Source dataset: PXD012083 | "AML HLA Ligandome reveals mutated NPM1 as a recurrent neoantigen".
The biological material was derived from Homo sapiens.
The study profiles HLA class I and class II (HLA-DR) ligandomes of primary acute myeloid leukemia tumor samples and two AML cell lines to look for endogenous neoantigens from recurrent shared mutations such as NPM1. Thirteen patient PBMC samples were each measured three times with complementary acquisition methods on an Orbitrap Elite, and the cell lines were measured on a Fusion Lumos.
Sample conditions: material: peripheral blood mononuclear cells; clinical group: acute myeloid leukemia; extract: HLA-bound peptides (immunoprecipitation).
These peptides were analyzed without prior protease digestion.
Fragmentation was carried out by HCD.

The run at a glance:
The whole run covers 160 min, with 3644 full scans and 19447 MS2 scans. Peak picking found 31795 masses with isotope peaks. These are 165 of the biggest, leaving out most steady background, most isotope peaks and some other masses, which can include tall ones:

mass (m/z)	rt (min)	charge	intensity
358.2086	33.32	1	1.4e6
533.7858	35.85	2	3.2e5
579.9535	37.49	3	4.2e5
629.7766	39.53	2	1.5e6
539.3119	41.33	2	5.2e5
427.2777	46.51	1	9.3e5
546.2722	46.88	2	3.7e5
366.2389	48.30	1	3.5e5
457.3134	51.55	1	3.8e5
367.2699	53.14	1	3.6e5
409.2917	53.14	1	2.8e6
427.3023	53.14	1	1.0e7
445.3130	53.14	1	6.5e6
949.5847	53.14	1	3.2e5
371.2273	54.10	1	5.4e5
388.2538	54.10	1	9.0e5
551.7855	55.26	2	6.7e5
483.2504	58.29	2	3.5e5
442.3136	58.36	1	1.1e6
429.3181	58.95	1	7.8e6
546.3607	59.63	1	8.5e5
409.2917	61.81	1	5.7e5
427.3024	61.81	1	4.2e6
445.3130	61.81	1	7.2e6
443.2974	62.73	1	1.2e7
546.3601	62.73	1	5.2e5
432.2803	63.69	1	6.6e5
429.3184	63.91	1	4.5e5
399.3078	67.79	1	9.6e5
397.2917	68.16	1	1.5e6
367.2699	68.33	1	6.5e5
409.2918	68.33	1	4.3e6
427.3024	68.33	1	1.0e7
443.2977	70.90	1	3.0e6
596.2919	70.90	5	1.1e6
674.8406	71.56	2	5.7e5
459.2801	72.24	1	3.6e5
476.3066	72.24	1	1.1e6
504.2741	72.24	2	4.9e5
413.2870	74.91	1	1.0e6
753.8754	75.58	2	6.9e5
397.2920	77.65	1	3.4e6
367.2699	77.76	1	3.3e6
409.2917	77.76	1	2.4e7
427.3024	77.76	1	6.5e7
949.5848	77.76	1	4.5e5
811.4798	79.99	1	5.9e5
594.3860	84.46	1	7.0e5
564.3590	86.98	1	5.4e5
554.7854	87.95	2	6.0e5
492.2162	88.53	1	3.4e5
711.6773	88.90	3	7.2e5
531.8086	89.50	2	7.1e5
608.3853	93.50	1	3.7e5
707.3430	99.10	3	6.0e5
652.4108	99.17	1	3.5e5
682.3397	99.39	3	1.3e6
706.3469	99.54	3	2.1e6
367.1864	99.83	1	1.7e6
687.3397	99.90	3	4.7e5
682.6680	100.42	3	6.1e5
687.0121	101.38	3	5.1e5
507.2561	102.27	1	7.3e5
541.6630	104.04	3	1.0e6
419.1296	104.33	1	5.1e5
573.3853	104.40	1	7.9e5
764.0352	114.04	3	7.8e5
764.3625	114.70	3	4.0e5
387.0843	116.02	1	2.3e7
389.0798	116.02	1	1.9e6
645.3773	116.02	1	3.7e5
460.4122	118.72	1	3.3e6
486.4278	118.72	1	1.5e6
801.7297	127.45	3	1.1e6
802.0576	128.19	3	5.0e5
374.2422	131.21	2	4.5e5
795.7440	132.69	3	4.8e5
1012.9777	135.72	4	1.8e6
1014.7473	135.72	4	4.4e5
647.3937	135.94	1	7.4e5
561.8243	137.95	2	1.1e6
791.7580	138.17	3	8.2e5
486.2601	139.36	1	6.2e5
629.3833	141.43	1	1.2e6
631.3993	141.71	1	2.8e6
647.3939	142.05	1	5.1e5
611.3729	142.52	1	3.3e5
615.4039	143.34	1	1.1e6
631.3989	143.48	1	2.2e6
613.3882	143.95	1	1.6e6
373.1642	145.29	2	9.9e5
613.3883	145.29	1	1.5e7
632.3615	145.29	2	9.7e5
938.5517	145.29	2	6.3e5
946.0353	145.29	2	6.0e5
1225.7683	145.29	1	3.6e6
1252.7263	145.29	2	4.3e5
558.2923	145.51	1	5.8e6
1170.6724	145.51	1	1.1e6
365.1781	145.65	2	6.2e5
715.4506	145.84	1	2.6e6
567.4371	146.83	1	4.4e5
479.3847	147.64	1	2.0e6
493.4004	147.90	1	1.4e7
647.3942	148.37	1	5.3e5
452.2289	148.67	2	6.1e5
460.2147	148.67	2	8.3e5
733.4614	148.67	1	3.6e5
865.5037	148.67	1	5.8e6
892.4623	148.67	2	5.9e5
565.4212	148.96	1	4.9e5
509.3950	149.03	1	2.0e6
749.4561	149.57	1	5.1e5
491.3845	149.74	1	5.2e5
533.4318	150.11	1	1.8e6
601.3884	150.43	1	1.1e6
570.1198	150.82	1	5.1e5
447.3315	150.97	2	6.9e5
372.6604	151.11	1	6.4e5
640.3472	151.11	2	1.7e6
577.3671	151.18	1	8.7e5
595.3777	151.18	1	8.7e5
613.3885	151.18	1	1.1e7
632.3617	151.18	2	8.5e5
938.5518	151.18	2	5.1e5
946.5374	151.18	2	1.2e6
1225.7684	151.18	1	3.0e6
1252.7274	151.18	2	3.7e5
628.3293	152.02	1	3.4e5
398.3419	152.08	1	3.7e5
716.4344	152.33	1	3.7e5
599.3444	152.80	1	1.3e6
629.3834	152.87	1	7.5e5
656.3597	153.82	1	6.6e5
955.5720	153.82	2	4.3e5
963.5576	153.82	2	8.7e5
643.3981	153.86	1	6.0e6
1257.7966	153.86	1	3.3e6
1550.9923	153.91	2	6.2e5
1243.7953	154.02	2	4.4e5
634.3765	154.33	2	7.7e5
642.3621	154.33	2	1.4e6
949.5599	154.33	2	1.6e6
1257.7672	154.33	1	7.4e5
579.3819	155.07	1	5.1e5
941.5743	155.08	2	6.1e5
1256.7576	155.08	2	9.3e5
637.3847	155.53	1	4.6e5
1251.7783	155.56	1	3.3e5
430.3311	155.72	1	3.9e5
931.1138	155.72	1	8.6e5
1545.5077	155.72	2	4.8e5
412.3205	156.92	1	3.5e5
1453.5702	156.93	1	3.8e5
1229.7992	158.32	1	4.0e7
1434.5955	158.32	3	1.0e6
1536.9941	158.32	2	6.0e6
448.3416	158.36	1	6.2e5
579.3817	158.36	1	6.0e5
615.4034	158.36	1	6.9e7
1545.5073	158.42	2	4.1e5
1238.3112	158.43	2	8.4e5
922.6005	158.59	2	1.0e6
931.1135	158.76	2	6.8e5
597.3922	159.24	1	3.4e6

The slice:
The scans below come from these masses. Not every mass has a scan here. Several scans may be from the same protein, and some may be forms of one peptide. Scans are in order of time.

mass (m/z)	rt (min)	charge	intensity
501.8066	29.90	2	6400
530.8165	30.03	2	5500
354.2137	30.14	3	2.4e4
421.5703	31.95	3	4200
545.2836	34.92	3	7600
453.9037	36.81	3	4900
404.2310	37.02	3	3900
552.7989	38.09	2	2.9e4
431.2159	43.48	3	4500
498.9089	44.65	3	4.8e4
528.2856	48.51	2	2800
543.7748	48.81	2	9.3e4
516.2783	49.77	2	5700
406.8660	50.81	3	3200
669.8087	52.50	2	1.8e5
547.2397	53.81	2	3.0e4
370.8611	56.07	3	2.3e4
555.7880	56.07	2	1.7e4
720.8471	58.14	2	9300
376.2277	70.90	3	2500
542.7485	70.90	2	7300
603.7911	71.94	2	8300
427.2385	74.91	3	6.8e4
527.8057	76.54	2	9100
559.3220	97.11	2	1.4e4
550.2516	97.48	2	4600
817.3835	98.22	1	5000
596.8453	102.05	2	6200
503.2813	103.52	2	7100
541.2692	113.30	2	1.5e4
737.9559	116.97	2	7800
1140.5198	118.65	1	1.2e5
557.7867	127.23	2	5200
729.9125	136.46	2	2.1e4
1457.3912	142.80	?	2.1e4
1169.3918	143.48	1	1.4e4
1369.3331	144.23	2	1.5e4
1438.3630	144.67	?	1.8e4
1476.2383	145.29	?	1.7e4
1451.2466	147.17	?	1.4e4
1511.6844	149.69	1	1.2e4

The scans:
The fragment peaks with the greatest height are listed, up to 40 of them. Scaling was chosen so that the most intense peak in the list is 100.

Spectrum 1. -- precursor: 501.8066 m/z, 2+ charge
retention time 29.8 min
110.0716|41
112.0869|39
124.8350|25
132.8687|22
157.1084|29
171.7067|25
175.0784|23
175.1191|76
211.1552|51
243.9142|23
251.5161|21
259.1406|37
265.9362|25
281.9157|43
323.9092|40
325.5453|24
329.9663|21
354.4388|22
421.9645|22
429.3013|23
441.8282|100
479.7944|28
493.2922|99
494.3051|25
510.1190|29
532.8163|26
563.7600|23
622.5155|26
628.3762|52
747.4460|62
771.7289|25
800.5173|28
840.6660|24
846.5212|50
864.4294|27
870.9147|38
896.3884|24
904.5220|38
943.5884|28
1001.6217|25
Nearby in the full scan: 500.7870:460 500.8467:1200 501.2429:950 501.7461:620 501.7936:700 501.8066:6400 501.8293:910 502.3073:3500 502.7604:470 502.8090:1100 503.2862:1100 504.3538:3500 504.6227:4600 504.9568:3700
Fragment annotation: 112.0869 [imm. R-17], 157.1084 [y1-18], 175.1191 [y1], 493.2922 [parent-17^2], 628.3762 [b6], 747.4460 [y7], 846.5212 [y8]
Sequences that fit:
  RVVTTASIR (60%)
  RETLKSLR (15%)
Another sequence also explains some of the peaks.

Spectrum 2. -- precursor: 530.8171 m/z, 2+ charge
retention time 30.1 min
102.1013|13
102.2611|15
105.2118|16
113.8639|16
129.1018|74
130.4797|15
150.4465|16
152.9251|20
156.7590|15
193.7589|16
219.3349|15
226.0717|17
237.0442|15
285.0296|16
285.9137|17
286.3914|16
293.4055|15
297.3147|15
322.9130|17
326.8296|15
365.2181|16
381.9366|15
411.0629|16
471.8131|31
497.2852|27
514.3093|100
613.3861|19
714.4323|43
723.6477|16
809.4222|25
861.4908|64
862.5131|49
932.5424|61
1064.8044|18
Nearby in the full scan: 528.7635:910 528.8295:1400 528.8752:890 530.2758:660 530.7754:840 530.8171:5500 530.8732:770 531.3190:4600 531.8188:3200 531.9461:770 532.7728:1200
Fragment annotation: 497.2852 [y4-17], 514.3093 [y4], 613.3861 [y5], 714.4323 [y6], 861.4908 [y7], 932.5424 [y8]
Sequences that fit:
  KAFTVPKNR (99%)

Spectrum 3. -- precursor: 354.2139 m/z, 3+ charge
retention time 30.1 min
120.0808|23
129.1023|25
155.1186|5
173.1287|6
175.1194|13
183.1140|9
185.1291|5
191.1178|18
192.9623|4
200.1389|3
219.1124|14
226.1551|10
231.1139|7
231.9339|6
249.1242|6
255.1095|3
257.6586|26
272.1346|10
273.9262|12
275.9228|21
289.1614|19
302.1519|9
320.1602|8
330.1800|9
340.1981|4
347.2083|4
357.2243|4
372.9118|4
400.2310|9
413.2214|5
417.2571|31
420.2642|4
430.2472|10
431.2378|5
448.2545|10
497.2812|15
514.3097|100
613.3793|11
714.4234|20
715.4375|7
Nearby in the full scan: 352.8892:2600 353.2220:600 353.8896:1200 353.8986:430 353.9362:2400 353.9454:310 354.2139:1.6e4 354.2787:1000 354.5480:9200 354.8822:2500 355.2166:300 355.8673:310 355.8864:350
Same neutral mass as scan 2, in a different charge state and at about the same time. Recurring here: scan 2's y4, y5 and y6.
Fragment annotation: 120.0808 [imm. F], 175.1194 [y1], 183.1140 [b2-17], 191.1178 [internal AF-28], 200.1389 [b2], 219.1124 [internal AF], 226.1551 [internal PK], 231.1139 [internal FT-18], 249.1242 [internal FT], 257.6586 [y4^2], 272.1346 [y2-17], 289.1614 [y2], 302.1519 [internal AFT-18], 320.1602 [internal AFT], 330.1800 [b3-17], 340.1981 [internal PKN], 347.2083 [b3], 400.2310 [y3-17], 417.2571 [y3], 430.2472 [b4-18], 448.2545 [b4], 497.2812 [y4-17], 514.3097 [y4], 613.3793 [y5], 714.4234 [y6]
Sequences that fit:
  KAFTVPKNR (99%)

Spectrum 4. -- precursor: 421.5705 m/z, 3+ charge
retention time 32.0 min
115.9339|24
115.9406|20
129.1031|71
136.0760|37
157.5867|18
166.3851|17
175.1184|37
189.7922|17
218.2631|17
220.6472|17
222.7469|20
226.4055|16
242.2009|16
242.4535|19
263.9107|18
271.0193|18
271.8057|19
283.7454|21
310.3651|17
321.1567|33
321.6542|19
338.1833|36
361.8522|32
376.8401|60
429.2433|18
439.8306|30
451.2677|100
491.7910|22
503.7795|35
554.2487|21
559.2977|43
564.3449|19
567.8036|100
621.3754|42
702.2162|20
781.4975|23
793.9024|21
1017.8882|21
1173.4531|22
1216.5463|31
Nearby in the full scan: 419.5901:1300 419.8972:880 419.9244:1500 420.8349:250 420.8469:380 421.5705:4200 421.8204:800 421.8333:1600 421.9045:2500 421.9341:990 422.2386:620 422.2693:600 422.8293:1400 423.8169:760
Fragment annotation: 136.0760 [imm. Y], 175.1184 [y1], 321.1567 [y2-17], 338.1833 [y2], 451.2677 [y3], 503.7795 [y8^2], 559.2977 [y9-17^2], 564.3449 [y4], 567.8036 [y9^2], 621.3754 [y5]
Sequences that fit:
  KQRNDGIIYR (99%)

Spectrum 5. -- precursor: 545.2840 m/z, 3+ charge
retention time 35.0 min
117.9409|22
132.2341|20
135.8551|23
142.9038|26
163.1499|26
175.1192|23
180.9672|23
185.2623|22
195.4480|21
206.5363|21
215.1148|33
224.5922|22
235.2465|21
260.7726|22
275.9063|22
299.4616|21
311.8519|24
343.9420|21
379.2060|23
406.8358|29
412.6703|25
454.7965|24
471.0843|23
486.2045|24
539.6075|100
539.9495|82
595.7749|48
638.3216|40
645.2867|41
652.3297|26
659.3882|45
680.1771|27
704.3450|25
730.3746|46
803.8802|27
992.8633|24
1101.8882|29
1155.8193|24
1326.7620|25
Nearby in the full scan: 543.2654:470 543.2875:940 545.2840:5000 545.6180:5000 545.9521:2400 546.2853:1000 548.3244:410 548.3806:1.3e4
Fragment annotation: 175.1192 [y1], 215.1148 [b5^2], 539.6075 [parent-17^3], 595.7749 [b13^2], 645.2867 [b7], 652.3297 [b14^2], 659.3882 [y7], 730.3746 [b16^2]
Sequences that fit:
  RGTGGSESSRASGLVGR (90%)

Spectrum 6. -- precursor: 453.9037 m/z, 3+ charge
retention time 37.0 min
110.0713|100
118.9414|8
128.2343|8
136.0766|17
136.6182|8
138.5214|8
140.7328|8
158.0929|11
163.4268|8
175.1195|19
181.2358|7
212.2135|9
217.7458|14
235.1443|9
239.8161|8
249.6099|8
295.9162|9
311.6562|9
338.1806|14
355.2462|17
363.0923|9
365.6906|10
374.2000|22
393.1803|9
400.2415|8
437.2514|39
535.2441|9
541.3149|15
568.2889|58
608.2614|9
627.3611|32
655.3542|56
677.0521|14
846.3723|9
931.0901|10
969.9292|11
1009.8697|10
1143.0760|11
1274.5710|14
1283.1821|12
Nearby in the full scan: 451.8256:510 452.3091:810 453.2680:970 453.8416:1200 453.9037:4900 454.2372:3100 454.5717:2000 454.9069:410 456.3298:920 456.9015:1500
Fragment annotation: 110.0713 [imm. H], 136.0766 [imm. Y], 158.0929 [y1-17], 175.1195 [y1], 338.1806 [y2], 355.2462 [b3], 437.2514 [y3], 541.3149 [b5], 568.2889 [y4], 627.3611 [a6], 655.3542 [b6]
Sequences that fit:
  RVVEGNHMVYR (99%)

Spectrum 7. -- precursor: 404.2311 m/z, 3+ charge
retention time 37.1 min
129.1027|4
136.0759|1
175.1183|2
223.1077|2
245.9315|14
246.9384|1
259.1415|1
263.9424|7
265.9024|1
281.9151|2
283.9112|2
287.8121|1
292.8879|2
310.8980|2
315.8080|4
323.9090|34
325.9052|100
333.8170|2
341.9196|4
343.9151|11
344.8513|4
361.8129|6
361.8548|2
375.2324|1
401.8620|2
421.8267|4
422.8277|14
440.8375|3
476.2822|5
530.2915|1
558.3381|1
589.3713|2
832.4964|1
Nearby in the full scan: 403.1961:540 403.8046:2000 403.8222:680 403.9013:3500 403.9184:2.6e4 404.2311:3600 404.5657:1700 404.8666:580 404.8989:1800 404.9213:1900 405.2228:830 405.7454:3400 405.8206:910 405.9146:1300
Fragment annotation: 136.0759 [imm. Y], 175.1183 [y1], 259.1415 [y2-17], 375.2324 [y3], 476.2822 [y4], 589.3713 [y5], 832.4964 [y7]
Sequences that fit:
  KSYDKITVTR (90%)

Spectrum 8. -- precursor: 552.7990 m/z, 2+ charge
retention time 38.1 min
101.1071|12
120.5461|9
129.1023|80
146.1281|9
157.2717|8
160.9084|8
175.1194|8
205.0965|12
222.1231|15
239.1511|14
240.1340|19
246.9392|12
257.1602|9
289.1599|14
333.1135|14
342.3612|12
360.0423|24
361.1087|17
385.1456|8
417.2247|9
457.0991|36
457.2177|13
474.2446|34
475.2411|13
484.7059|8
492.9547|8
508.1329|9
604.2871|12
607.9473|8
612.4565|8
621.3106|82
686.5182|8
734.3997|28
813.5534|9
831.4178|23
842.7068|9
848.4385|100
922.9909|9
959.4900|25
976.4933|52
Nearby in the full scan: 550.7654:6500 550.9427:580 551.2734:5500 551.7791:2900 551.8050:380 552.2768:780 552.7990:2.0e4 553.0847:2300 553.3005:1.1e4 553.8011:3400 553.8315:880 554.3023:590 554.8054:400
Fragment annotation: 101.1071 [a1], 175.1194 [y1], 205.0965 [internal FG], 239.1511 [b2-18], 240.1340 [b2-17], 257.1602 [b2], 289.1599 [y2], 417.2247 [y3], 457.2177 [y4-17], 474.2446 [y4], 604.2871 [y5-17], 621.3106 [y5], 734.3997 [y6], 831.4178 [y7-17], 848.4385 [y7], 976.4933 [y8]
Sequences that fit:
  KQNLFGQNR (99%)

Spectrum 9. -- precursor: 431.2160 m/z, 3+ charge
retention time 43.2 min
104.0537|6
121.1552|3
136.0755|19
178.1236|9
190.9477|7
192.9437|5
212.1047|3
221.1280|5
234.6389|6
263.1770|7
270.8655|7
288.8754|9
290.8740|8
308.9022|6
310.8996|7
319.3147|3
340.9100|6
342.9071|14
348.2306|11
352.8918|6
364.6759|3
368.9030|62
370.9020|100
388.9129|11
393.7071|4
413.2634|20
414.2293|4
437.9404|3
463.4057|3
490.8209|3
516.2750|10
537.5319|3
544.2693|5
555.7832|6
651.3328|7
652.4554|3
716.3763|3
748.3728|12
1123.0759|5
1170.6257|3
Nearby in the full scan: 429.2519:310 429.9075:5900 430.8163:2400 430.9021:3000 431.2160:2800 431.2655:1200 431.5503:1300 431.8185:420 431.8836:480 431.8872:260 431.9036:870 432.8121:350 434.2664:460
Fragment annotation: no assignments
Sequences that fit: unidentified

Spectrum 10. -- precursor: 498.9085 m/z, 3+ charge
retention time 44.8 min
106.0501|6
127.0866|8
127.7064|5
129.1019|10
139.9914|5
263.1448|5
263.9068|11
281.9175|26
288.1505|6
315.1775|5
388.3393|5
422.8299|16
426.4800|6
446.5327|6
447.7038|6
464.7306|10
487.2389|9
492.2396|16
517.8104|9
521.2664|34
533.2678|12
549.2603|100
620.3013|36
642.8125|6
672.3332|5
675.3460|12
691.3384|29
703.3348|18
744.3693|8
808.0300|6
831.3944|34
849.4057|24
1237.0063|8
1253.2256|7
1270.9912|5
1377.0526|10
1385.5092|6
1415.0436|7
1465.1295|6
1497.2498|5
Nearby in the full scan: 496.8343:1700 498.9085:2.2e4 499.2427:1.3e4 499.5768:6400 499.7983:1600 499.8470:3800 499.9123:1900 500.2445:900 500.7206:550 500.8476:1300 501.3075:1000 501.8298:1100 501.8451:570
Fragment annotation: 106.0501 [y1], 288.1505 [b2], 315.1775 [internal ASR], 464.7306 [y10-18^2], 492.2396 [b4], 521.2664 [a5], 533.2678 [y5], 549.2603 [b5], 620.3013 [y6], 642.8125 [b13-18^2], 691.3384 [y7], 703.3348 [b7], 831.3944 [y9-18], 849.4057 [y9]
Sequences that fit:
  RMFGGPGTASRPSSS (99%)

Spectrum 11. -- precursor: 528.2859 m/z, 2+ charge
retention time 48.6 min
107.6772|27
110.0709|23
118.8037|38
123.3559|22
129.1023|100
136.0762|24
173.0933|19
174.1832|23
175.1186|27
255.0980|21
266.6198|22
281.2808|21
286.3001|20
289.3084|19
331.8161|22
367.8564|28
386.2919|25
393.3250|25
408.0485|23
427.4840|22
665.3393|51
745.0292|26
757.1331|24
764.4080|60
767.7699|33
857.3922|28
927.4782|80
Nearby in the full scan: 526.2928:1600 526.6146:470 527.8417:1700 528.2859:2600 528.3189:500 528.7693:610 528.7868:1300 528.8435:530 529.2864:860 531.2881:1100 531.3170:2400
Fragment annotation: 136.0762 [imm. Y], 175.1186 [y1], 665.3393 [y6], 764.4080 [y7], 927.4782 [y8]
Sequences that fit:
  KYVNAFSAR (95%)

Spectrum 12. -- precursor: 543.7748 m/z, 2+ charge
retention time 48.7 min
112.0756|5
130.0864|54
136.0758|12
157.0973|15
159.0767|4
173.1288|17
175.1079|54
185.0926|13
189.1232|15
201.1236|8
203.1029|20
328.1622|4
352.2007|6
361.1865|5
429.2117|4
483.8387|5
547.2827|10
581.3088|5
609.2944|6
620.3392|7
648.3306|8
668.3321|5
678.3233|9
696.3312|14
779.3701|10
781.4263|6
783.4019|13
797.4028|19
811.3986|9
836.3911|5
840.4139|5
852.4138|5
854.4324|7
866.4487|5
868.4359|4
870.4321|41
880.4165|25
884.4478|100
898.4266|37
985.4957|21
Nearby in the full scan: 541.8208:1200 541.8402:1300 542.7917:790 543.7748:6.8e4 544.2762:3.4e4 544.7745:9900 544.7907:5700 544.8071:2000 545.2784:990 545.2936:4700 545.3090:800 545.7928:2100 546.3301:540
Fragment annotation: 136.0758 [imm. Y], 173.1288 [internal SL-28], 175.1079 [a2], 185.0926 [b2-18], 189.1232 [y2], 201.1236 [internal SL], 203.1029 [b2], 547.2827 [b5], 620.3392 [a6], 648.3306 [b6], 783.4019 [a7], 811.3986 [b7], 870.4321 [a8], 880.4165 [b8-18], 884.4478 [y8], 898.4266 [b8], 985.4957 [y9]
Sequences that fit:
  TTSTRTYSLG (99%)

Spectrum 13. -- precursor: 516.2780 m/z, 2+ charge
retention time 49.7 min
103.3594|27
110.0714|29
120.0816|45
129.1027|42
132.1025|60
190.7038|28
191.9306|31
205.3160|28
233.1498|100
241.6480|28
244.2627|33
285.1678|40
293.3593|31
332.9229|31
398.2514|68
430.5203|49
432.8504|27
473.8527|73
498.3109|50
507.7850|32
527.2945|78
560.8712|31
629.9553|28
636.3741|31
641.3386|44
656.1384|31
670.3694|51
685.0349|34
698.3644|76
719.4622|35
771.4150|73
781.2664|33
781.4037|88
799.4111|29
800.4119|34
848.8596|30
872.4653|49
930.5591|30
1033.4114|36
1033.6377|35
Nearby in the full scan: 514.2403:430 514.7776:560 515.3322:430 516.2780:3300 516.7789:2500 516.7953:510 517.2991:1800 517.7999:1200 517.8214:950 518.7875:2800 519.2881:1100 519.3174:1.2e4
Fragment annotation: 132.1025 [y1], 233.1498 [y2], 285.1678 [b2], 398.2514 [b3], 527.2945 [b4], 641.3386 [b5], 670.3694 [a6], 698.3644 [b6], 771.4150 [a7], 781.4037 [b7-18], 799.4111 [b7]
Sequences that fit:
  RQLENGTTL (99%)

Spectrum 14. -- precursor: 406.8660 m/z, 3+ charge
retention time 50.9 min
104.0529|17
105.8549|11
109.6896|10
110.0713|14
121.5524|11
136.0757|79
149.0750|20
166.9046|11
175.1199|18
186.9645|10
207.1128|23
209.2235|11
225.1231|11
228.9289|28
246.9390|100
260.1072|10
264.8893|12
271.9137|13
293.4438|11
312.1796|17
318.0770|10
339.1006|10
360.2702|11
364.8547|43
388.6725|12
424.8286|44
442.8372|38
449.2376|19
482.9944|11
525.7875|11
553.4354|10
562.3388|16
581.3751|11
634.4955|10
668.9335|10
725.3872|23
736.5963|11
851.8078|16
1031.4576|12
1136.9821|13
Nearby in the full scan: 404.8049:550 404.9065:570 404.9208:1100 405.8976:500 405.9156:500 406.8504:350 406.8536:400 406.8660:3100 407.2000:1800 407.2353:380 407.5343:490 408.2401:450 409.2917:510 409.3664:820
Fragment annotation: 104.0529 [imm. M], 110.0713 [imm. H], 136.0757 [imm. Y], 175.1199 [y1], 207.1128 [a2], 225.1231 [y3^2], 312.1796 [y2], 449.2376 [y3], 725.3872 [y5]
Sequences that fit:
  AYMQYIHHR (80%)

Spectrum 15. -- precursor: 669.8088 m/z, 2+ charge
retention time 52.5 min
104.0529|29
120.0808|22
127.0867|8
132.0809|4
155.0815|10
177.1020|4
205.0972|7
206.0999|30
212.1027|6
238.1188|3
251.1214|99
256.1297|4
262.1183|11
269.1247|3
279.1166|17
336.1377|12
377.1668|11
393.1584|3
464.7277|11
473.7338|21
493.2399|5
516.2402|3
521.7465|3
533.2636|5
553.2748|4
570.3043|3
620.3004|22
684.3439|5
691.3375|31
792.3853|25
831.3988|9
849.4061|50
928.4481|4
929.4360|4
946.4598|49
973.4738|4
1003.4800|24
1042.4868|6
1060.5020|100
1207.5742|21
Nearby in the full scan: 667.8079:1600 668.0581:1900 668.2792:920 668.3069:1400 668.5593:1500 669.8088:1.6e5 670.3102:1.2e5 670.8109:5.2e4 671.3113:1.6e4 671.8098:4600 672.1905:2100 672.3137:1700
Relative to scan 10, the neutral mass is about 156.10 Da lighter. Recurring here: that scan's y5, y6, y7 and y9. Moved by the same mass: scan 10's b4 to 336.1377 (b3 here), b5 to 393.1584 (b4 here).
Fragment annotation: 104.0529 [imm. M], 120.0808 [imm. F], 127.0867 [internal GP-28], 155.0815 [internal GP], 177.1020 [internal FG-28], 205.0972 [internal FG], 212.1027 [internal GGP], 238.1188 [internal PGT-18], 251.1214 [a2], 256.1297 [internal PGT], 262.1183 [internal FGG], 269.1247 [internal GGPG], 279.1166 [b2], 336.1377 [b3], 377.1668 [y4], 393.1584 [b4], 464.7277 [y10-18^2], 473.7338 [y10^2], 493.2399 [y11-18^2], 516.2402 [y5-17], 521.7465 [b11-17^2], 533.2636 [y5], 620.3004 [y6], 691.3375 [y7], 792.3853 [y8], 831.3988 [y9-18], 849.4061 [y9], 928.4481 [y10-18], 929.4360 [y10-17], 946.4598 [y10], 1003.4800 [y11], 1042.4868 [b11-17], 1060.5020 [y12], 1207.5742 [y13]
Sequences that fit:
  MFGGPGTASRPSSS (99%)

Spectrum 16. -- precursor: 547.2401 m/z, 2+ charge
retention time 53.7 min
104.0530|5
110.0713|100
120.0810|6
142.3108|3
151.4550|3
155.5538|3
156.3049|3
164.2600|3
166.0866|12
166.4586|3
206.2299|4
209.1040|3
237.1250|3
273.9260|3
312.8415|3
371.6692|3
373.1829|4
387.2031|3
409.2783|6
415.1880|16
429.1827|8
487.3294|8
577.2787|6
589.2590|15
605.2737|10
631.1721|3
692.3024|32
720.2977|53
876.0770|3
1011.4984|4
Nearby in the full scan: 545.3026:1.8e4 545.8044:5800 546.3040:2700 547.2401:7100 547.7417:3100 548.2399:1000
Fragment annotation: 104.0530 [imm. M], 110.0713 [imm. H], 120.0810 [imm. F], 166.0866 [y1], 209.1040 [internal HA], 237.1250 [y2], 373.1829 [b3], 429.1827 [b7^2], 589.2590 [b5], 692.3024 [a6], 720.2977 [b6]
Sequences that fit:
  DTRESMHAF (98%)

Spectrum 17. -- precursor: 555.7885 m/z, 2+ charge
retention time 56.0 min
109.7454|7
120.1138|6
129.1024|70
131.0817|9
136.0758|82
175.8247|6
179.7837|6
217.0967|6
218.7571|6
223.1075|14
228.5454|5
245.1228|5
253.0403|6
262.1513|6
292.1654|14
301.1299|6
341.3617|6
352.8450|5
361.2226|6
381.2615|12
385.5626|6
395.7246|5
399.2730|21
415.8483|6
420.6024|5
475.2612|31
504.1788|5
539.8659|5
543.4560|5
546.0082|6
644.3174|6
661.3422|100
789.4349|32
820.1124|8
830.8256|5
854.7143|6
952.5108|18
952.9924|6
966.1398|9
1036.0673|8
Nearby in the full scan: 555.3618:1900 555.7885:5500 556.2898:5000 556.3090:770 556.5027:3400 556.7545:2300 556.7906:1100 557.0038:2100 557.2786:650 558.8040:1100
Fragment annotation: 131.0817 [a2], 136.0758 [imm. Y], 245.1228 [y2-17], 262.1513 [y2], 292.1654 [internal YK], 301.1299 [internal WN], 361.2226 [y3], 475.2612 [y4], 644.3174 [y5-17], 661.3422 [y5], 789.4349 [y6], 952.5108 [y7]
Sequences that fit:
  ASYKWNVSR (99%)

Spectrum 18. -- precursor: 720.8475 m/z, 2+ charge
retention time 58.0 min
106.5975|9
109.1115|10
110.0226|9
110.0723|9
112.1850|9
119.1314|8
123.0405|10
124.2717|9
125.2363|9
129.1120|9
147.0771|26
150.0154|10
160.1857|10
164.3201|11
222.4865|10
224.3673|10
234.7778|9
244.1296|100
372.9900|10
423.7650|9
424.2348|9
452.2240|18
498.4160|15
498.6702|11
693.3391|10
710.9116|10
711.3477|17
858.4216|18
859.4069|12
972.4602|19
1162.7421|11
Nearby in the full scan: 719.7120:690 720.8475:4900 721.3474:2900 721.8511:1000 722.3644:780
Fragment annotation: 110.0723 [imm. H], 147.0771 [y1], 244.1296 [y2], 424.2348 [a4], 452.2240 [b4], 693.3391 [b7-18], 711.3477 [b7], 858.4216 [b8], 972.4602 [b9]
Sequences that fit:
  SLNHSTAFNPQPQ (99%)

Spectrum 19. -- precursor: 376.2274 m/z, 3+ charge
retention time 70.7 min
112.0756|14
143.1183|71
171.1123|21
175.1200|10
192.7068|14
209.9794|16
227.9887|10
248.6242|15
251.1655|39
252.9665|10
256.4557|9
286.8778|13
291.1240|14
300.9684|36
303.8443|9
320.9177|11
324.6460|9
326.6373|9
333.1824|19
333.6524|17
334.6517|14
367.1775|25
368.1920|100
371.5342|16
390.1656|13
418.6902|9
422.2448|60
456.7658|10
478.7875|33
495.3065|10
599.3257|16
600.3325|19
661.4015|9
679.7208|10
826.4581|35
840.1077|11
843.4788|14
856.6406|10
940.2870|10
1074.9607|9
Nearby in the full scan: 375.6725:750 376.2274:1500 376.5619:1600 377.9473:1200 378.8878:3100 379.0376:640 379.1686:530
Fragment annotation: 143.1183 [a2], 171.1123 [b2], 175.1200 [y1], 251.1655 [y4^2], 422.2448 [y8^2], 478.7875 [y9^2], 599.3257 [y5-17], 826.4581 [y8-17], 843.4788 [y8]
Sequences that fit:
  AVIGGIDGRLR (90%)

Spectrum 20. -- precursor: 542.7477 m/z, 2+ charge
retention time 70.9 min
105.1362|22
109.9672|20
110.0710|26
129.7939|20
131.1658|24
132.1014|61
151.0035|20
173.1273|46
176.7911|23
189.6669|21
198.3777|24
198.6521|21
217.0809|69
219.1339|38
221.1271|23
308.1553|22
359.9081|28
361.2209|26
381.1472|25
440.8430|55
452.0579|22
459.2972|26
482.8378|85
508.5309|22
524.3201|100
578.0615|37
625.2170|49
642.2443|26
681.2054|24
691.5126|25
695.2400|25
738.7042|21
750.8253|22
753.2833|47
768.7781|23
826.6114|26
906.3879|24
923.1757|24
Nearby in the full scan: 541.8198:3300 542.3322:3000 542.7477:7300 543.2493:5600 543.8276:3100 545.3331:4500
Fragment annotation: no assignments
Sequences that fit: unknown

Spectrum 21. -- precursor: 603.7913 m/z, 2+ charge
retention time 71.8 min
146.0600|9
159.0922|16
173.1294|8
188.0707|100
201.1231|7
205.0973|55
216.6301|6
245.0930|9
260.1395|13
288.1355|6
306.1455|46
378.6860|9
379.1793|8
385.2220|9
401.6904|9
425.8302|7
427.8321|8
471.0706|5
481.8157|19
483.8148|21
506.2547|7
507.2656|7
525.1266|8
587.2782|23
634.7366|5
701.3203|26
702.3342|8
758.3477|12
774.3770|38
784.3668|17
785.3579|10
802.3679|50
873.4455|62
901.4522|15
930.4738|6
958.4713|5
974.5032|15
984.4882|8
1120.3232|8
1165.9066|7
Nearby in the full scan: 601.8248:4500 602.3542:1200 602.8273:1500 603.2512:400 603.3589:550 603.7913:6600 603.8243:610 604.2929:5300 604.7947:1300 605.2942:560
Fragment annotation: 159.0922 [imm. W], 201.1231 [a2], 205.0973 [y1], 288.1355 [y2-18], 306.1455 [y2], 385.2220 [b3], 401.6904 [b7^2], 506.2547 [y4], 587.2782 [b5], 701.3203 [b6], 774.3770 [a7], 784.3668 [b7-18], 802.3679 [b7], 984.4882 [b9-18]
Sequences that fit:
  EVRSDNTVTW (99%)

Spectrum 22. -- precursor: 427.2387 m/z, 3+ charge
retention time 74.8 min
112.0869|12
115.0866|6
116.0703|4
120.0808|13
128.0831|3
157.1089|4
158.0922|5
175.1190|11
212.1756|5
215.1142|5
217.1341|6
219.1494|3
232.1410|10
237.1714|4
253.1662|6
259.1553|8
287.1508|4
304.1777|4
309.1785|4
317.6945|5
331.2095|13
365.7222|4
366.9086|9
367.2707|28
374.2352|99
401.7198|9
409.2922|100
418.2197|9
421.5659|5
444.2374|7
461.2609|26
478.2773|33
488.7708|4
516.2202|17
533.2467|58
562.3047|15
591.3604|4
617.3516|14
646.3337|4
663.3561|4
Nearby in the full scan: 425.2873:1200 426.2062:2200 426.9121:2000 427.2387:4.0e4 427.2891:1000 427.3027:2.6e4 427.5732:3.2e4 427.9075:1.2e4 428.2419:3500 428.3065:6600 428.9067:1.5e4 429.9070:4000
Fragment annotation: 112.0869 [imm. R-17], 120.0808 [imm. F], 157.1089 [y1-18], 158.0922 [y1-17], 175.1190 [y1], 215.1142 [y2-17], 232.1410 [y2], 287.1508 [b2-17], 304.1777 [b2], 309.1785 [y5-17^2], 317.6945 [y5^2], 331.2095 [y3], 365.7222 [y6-17^2], 374.2352 [y6^2], 401.7198 [b6^2], 418.2197 [b3], 421.5659 [parent-17^3], 478.2773 [y4], 488.7708 [y8^2], 516.2202 [b4-17], 533.2467 [b4], 562.3047 [y9^2], 617.3516 [y5-17], 646.3337 [b5]
Sequences that fit:
  RFNDLRFVGR (99%)

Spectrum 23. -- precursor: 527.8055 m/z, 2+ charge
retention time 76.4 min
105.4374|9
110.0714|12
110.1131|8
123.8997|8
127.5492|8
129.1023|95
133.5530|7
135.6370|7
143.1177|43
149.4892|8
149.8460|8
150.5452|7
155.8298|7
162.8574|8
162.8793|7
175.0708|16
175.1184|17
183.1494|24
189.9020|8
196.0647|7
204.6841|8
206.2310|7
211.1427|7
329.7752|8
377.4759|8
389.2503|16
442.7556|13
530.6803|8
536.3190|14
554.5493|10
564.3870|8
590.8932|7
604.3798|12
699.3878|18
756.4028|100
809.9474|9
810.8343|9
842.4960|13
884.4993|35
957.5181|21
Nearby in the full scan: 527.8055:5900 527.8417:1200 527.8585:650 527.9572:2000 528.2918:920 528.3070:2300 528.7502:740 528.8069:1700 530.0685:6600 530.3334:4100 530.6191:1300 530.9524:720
Fragment annotation: 143.1177 [a2], 175.1184 [y1], 389.2503 [y3], 442.7556 [y7^2], 536.3190 [y4], 699.3878 [y5], 756.4028 [y6], 884.4993 [y7]
Sequences that fit:
  AVKGYFTLR (99%)

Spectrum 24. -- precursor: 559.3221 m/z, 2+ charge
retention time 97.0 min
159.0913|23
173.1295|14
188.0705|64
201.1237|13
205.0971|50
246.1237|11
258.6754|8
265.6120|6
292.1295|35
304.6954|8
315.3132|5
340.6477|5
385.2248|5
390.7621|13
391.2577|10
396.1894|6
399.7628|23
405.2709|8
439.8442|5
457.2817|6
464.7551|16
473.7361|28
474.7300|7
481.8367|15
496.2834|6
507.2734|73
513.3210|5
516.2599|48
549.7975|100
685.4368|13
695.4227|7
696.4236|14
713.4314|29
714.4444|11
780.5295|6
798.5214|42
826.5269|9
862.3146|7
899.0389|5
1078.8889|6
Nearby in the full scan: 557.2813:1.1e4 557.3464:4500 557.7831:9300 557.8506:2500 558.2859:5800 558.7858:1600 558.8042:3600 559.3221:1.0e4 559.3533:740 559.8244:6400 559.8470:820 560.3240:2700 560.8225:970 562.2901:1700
Fragment annotation: 159.0913 [imm. W], 201.1237 [a2], 205.0971 [y1], 292.1295 [y2], 304.6954 [b5-18^2], 385.2248 [b3], 457.2817 [b8^2], 496.2834 [b4-17], 513.3210 [b4], 695.4227 [b6-18], 696.4236 [b6-17], 713.4314 [b6], 826.5269 [b7]
Sequences that fit:
  EVRKLSISW (99%)

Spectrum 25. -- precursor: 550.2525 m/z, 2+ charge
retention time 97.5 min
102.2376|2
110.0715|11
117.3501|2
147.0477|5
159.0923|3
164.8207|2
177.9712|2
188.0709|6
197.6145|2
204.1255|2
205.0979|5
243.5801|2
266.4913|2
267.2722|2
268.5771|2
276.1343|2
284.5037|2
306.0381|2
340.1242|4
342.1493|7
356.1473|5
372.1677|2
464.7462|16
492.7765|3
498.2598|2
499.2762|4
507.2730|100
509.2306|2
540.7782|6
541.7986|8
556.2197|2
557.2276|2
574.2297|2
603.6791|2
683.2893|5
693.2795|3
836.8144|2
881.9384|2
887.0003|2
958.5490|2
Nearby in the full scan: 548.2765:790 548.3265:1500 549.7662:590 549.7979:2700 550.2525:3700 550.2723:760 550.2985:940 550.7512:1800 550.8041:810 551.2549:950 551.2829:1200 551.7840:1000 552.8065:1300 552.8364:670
Fragment annotation: 110.0715 [imm. H], 159.0923 [imm. W], 205.0979 [y1], 276.1343 [y2], 340.1242 [b3], 356.1473 [b6^2], 556.2197 [b5-18], 574.2297 [b5], 693.2795 [b6-18]
Sequences that fit:
  DSHFSHLAW (90%)

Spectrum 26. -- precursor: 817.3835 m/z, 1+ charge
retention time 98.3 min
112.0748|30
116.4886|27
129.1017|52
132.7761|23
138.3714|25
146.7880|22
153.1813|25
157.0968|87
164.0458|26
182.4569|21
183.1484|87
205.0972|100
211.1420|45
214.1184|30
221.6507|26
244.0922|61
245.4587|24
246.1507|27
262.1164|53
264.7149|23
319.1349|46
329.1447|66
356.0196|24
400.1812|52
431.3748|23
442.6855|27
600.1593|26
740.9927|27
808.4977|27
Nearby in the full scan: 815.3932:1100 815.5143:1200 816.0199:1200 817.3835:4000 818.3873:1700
Fragment annotation: 129.1017 [a2], 157.0968 [b2], 205.0972 [y1], 214.1184 [internal GVG], 244.0922 [internal ADG], 262.1164 [y2], 319.1349 [y3], 329.1447 [internal DGVG], 400.1812 [b5]
Sequences that fit:
  GVADGVGGW (99%)

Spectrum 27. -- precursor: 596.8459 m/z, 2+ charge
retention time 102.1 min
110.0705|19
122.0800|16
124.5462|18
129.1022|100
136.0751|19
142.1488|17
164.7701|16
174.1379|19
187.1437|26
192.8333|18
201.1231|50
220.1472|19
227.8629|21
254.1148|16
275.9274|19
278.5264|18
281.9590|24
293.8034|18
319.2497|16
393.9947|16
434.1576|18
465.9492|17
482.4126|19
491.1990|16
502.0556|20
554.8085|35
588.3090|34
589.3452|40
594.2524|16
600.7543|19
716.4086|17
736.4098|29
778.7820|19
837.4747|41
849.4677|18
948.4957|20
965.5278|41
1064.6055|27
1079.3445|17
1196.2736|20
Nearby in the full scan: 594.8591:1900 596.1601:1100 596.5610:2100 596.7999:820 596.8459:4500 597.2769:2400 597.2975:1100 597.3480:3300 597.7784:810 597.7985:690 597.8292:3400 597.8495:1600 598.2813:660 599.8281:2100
Fragment annotation: 589.3452 [y5], 736.4098 [y6], 837.4747 [y7], 948.4957 [y8-17], 965.5278 [y8], 1064.6055 [y9]
Sequences that fit:
  KVQTFPFLGR (99%)

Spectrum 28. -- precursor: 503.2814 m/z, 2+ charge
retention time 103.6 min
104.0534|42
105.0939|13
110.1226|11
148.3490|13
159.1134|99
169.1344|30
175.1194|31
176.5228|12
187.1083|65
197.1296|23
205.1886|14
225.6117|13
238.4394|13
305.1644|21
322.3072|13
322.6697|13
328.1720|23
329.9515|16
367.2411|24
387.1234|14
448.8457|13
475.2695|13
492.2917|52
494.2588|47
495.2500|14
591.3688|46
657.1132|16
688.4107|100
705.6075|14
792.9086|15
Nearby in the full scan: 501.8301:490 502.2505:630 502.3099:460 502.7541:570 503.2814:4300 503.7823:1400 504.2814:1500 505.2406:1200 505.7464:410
Fragment annotation: 104.0534 [imm. M], 159.1134 [a2], 169.1344 [internal PV-28], 175.1194 [y1], 187.1083 [b2], 197.1296 [internal PV], 305.1644 [y2-17], 328.1720 [internal VMP], 475.2695 [y4-17], 492.2917 [y4], 591.3688 [y5], 688.4107 [y6]
Sequences that fit:
  SVMPVVAFR (99%)

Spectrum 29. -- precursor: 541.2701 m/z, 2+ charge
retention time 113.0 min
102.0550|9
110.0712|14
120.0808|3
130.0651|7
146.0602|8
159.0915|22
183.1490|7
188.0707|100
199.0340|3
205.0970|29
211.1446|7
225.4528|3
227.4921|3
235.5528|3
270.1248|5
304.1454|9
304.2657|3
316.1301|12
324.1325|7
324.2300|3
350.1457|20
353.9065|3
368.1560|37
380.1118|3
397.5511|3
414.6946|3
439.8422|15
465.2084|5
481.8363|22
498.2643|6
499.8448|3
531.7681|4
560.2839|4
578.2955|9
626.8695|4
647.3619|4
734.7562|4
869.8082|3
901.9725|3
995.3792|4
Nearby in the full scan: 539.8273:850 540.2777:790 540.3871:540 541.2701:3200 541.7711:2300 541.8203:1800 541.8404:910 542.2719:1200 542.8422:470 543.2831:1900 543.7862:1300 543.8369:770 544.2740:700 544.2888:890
Fragment annotation: 102.0550 [a1], 110.0712 [imm. H], 159.0915 [imm. W], 205.0970 [y1], 316.1301 [y2-18], 324.2300 [internal PLL], 350.1457 [b3-18], 368.1560 [b3], 465.2084 [b4], 560.2839 [b5-18], 578.2955 [b5]
Sequences that fit:
  ETHPLLGEW (98%)

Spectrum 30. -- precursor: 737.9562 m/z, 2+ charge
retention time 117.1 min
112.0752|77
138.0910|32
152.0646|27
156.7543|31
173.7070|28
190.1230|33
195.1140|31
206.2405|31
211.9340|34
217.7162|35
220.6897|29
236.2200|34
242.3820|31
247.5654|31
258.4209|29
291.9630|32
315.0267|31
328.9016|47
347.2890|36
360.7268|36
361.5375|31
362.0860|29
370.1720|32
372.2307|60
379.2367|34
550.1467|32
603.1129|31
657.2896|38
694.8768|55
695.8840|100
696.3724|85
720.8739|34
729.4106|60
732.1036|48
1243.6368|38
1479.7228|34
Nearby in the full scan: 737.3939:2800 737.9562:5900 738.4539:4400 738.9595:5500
Fragment annotation: no assignments
Sequences that fit: unassigned

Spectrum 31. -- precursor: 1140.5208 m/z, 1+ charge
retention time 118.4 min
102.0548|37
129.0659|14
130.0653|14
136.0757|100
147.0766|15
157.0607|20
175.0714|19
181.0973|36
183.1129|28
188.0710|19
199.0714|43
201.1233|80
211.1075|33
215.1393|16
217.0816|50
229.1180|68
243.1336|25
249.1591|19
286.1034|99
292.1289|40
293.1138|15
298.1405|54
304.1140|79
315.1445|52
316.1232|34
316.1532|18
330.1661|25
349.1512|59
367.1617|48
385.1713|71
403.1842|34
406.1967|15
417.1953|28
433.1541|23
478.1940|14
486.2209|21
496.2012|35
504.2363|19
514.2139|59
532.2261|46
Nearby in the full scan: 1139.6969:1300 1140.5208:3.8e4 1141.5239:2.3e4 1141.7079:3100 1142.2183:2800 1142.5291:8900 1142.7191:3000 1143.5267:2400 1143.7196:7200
Fragment annotation: 102.0548 [a1], 136.0757 [imm. Y], 201.1233 [a2], 229.1180 [b2], 286.1034 [internal SSE-18], 304.1140 [internal SSE], 315.1445 [y2-18], 316.1532 [b3], 330.1661 [internal SEI], 385.1713 [b4-18], 403.1842 [b4], 406.1967 [internal EIY], 417.1953 [internal SSEI], 514.2139 [b5-18], 532.2261 [b5]
Sequences that fit:
  EVSSEIYQW (98%)

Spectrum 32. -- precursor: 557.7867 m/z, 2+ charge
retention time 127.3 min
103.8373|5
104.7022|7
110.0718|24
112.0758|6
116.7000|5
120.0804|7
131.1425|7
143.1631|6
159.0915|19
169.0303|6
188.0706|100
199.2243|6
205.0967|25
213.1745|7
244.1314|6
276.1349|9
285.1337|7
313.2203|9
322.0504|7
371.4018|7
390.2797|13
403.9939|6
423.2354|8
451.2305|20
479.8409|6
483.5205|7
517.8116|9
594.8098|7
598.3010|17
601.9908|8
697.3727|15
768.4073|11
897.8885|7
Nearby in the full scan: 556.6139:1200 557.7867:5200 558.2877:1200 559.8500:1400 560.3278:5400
Fragment annotation: 110.0718 [imm. H], 120.0804 [imm. F], 159.0915 [imm. W], 205.0967 [y1], 276.1349 [y2], 423.2354 [a4], 451.2305 [b4], 598.3010 [b5], 697.3727 [b6], 768.4073 [b7]
Sequences that fit:
  EALHFVAAAW (98%)

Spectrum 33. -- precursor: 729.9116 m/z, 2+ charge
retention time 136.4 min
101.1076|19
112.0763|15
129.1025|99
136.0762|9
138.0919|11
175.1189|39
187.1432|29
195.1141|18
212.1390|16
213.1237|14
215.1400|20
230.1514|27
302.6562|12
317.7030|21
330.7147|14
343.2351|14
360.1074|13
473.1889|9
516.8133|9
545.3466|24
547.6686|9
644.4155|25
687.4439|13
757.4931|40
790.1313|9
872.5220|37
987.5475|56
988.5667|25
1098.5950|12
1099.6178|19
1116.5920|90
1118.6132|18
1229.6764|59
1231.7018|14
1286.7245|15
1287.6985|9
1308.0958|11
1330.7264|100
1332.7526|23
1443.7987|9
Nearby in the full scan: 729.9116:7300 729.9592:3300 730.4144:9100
Fragment annotation: 101.1076 [a1], 175.1189 [y1], 187.1432 [internal TI-28], 212.1390 [b2-18], 213.1237 [b2-17], 215.1400 [internal TI], 230.1514 [b2], 343.2351 [b3], 360.1074 [internal EDD], 473.1889 [internal IEDD], 545.3466 [y5], 644.4155 [y6], 757.4931 [y7], 872.5220 [y8], 987.5475 [y9], 1116.5920 [y10], 1229.6764 [y11], 1330.7264 [y12]
Sequences that fit:
  KTIEDDLVSALVR (99%)

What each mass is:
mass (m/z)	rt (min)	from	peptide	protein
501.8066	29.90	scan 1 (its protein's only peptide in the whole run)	RVVTTASIR (uncertain)	LDB3, if the peptide is right (rests on one peptide)
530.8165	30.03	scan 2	KAFTVPKNR	MYB
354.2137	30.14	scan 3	KAFTVPKNR	MYB
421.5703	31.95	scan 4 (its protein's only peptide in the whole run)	KQRNDGIIYR	ADGRG6 (rests on one peptide)
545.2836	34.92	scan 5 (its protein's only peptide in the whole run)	RGTGGSESSRASGLVGR	SUN2 (rests on one peptide)
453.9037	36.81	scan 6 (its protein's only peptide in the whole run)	RVVEGNHMVYR	CYTH2 (rests on one peptide)
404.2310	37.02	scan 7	KSYDKITVTR	RIN3
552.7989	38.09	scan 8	KQNLFGQNR	ATP8B4
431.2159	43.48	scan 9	unlabelled	-
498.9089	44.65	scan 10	RMFGGPGTASRPSSS	VIM
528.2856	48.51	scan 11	KYVNAFSAR	MYB
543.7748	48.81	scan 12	TTSTRTYSLG	VIM
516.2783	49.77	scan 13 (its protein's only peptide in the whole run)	RQLENGTTL	ESYT2 (rests on one peptide)
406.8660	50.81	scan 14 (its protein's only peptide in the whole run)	AYMQYIHHR (uncertain)	ZSWIM8, if the peptide is right (rests on one peptide)
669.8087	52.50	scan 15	MFGGPGTASRPSSS	VIM
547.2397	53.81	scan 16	DTRESMHAF	HERC2
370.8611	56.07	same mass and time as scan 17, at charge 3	ASYKWNVSR	PRPF8
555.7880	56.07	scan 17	ASYKWNVSR	PRPF8
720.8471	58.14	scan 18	SLNHSTAFNPQPQ	RUNX1
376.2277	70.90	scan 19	AVIGGIDGRLR	HERC2
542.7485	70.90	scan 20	unlabelled	-
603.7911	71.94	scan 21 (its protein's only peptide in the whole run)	EVRSDNTVTW	TOP1MT (rests on one peptide)
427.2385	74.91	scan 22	RFNDLRFVGR	RUNX1 (or a close relative)
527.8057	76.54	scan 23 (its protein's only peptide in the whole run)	AVKGYFTLR	GTF3C4 (rests on one peptide)
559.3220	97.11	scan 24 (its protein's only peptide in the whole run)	EVRKLSISW	DNAJC16 (rests on one peptide)
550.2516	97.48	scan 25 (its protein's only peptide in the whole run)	DSHFSHLAW	PRDX3 (rests on one peptide)
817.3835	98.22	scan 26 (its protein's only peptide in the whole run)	GVADGVGGW	PPTC7 (rests on one peptide)
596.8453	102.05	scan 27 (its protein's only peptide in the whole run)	KVQTFPFLGR	POLD1 (rests on one peptide)
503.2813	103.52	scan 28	SVMPVVAFR	ATP8B4
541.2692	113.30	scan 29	ETHPLLGEW	PLXND1
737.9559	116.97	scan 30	unlabelled	-
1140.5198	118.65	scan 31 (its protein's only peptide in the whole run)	EVSSEIYQW	SATB1 (rests on one peptide)
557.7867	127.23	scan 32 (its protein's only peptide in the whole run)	EALHFVAAAW	CENPB (rests on one peptide)
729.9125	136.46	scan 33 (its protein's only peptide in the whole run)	KTIEDDLVSALVR	PUS1 (rests on one peptide)
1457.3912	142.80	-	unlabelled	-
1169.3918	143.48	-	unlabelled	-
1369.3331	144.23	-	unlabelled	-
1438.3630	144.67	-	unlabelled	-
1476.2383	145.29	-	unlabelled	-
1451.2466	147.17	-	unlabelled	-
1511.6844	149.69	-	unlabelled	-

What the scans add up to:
- Scans 2, 3 and 11: 2 peptides of Transcriptional activator Myb (MYB, P10242). These scans cover residues 587-595 and 628-636 of its 640 residues.
- Scans 8 and 28: 2 peptides of Probable phospholipid-transporting ATPase IM (ATP8B4, Q8TF62). These scans cover residues 717-725 and 1078-1086 of its 1192 residues.
- Scans 10, 12 and 15: 3 peptides of Vimentin (VIM, P08670). These scans cover residues 13-27 and 32-41 of its 466 residues.
- Scans 16 and 19: 2 peptides of E3 ubiquitin-protein ligase HERC2 (HERC2, O95714). These scans cover residues 1269-1277 and 2208-2218 of its 4834 residues.
- Scans 18 and 22: 2 peptides of Runt-related transcription factor 1 (RUNX1, Q01196). These scans cover residues 130-139 and 225-237 of its 453 residues. 1 of the peptides could also come from a close relative.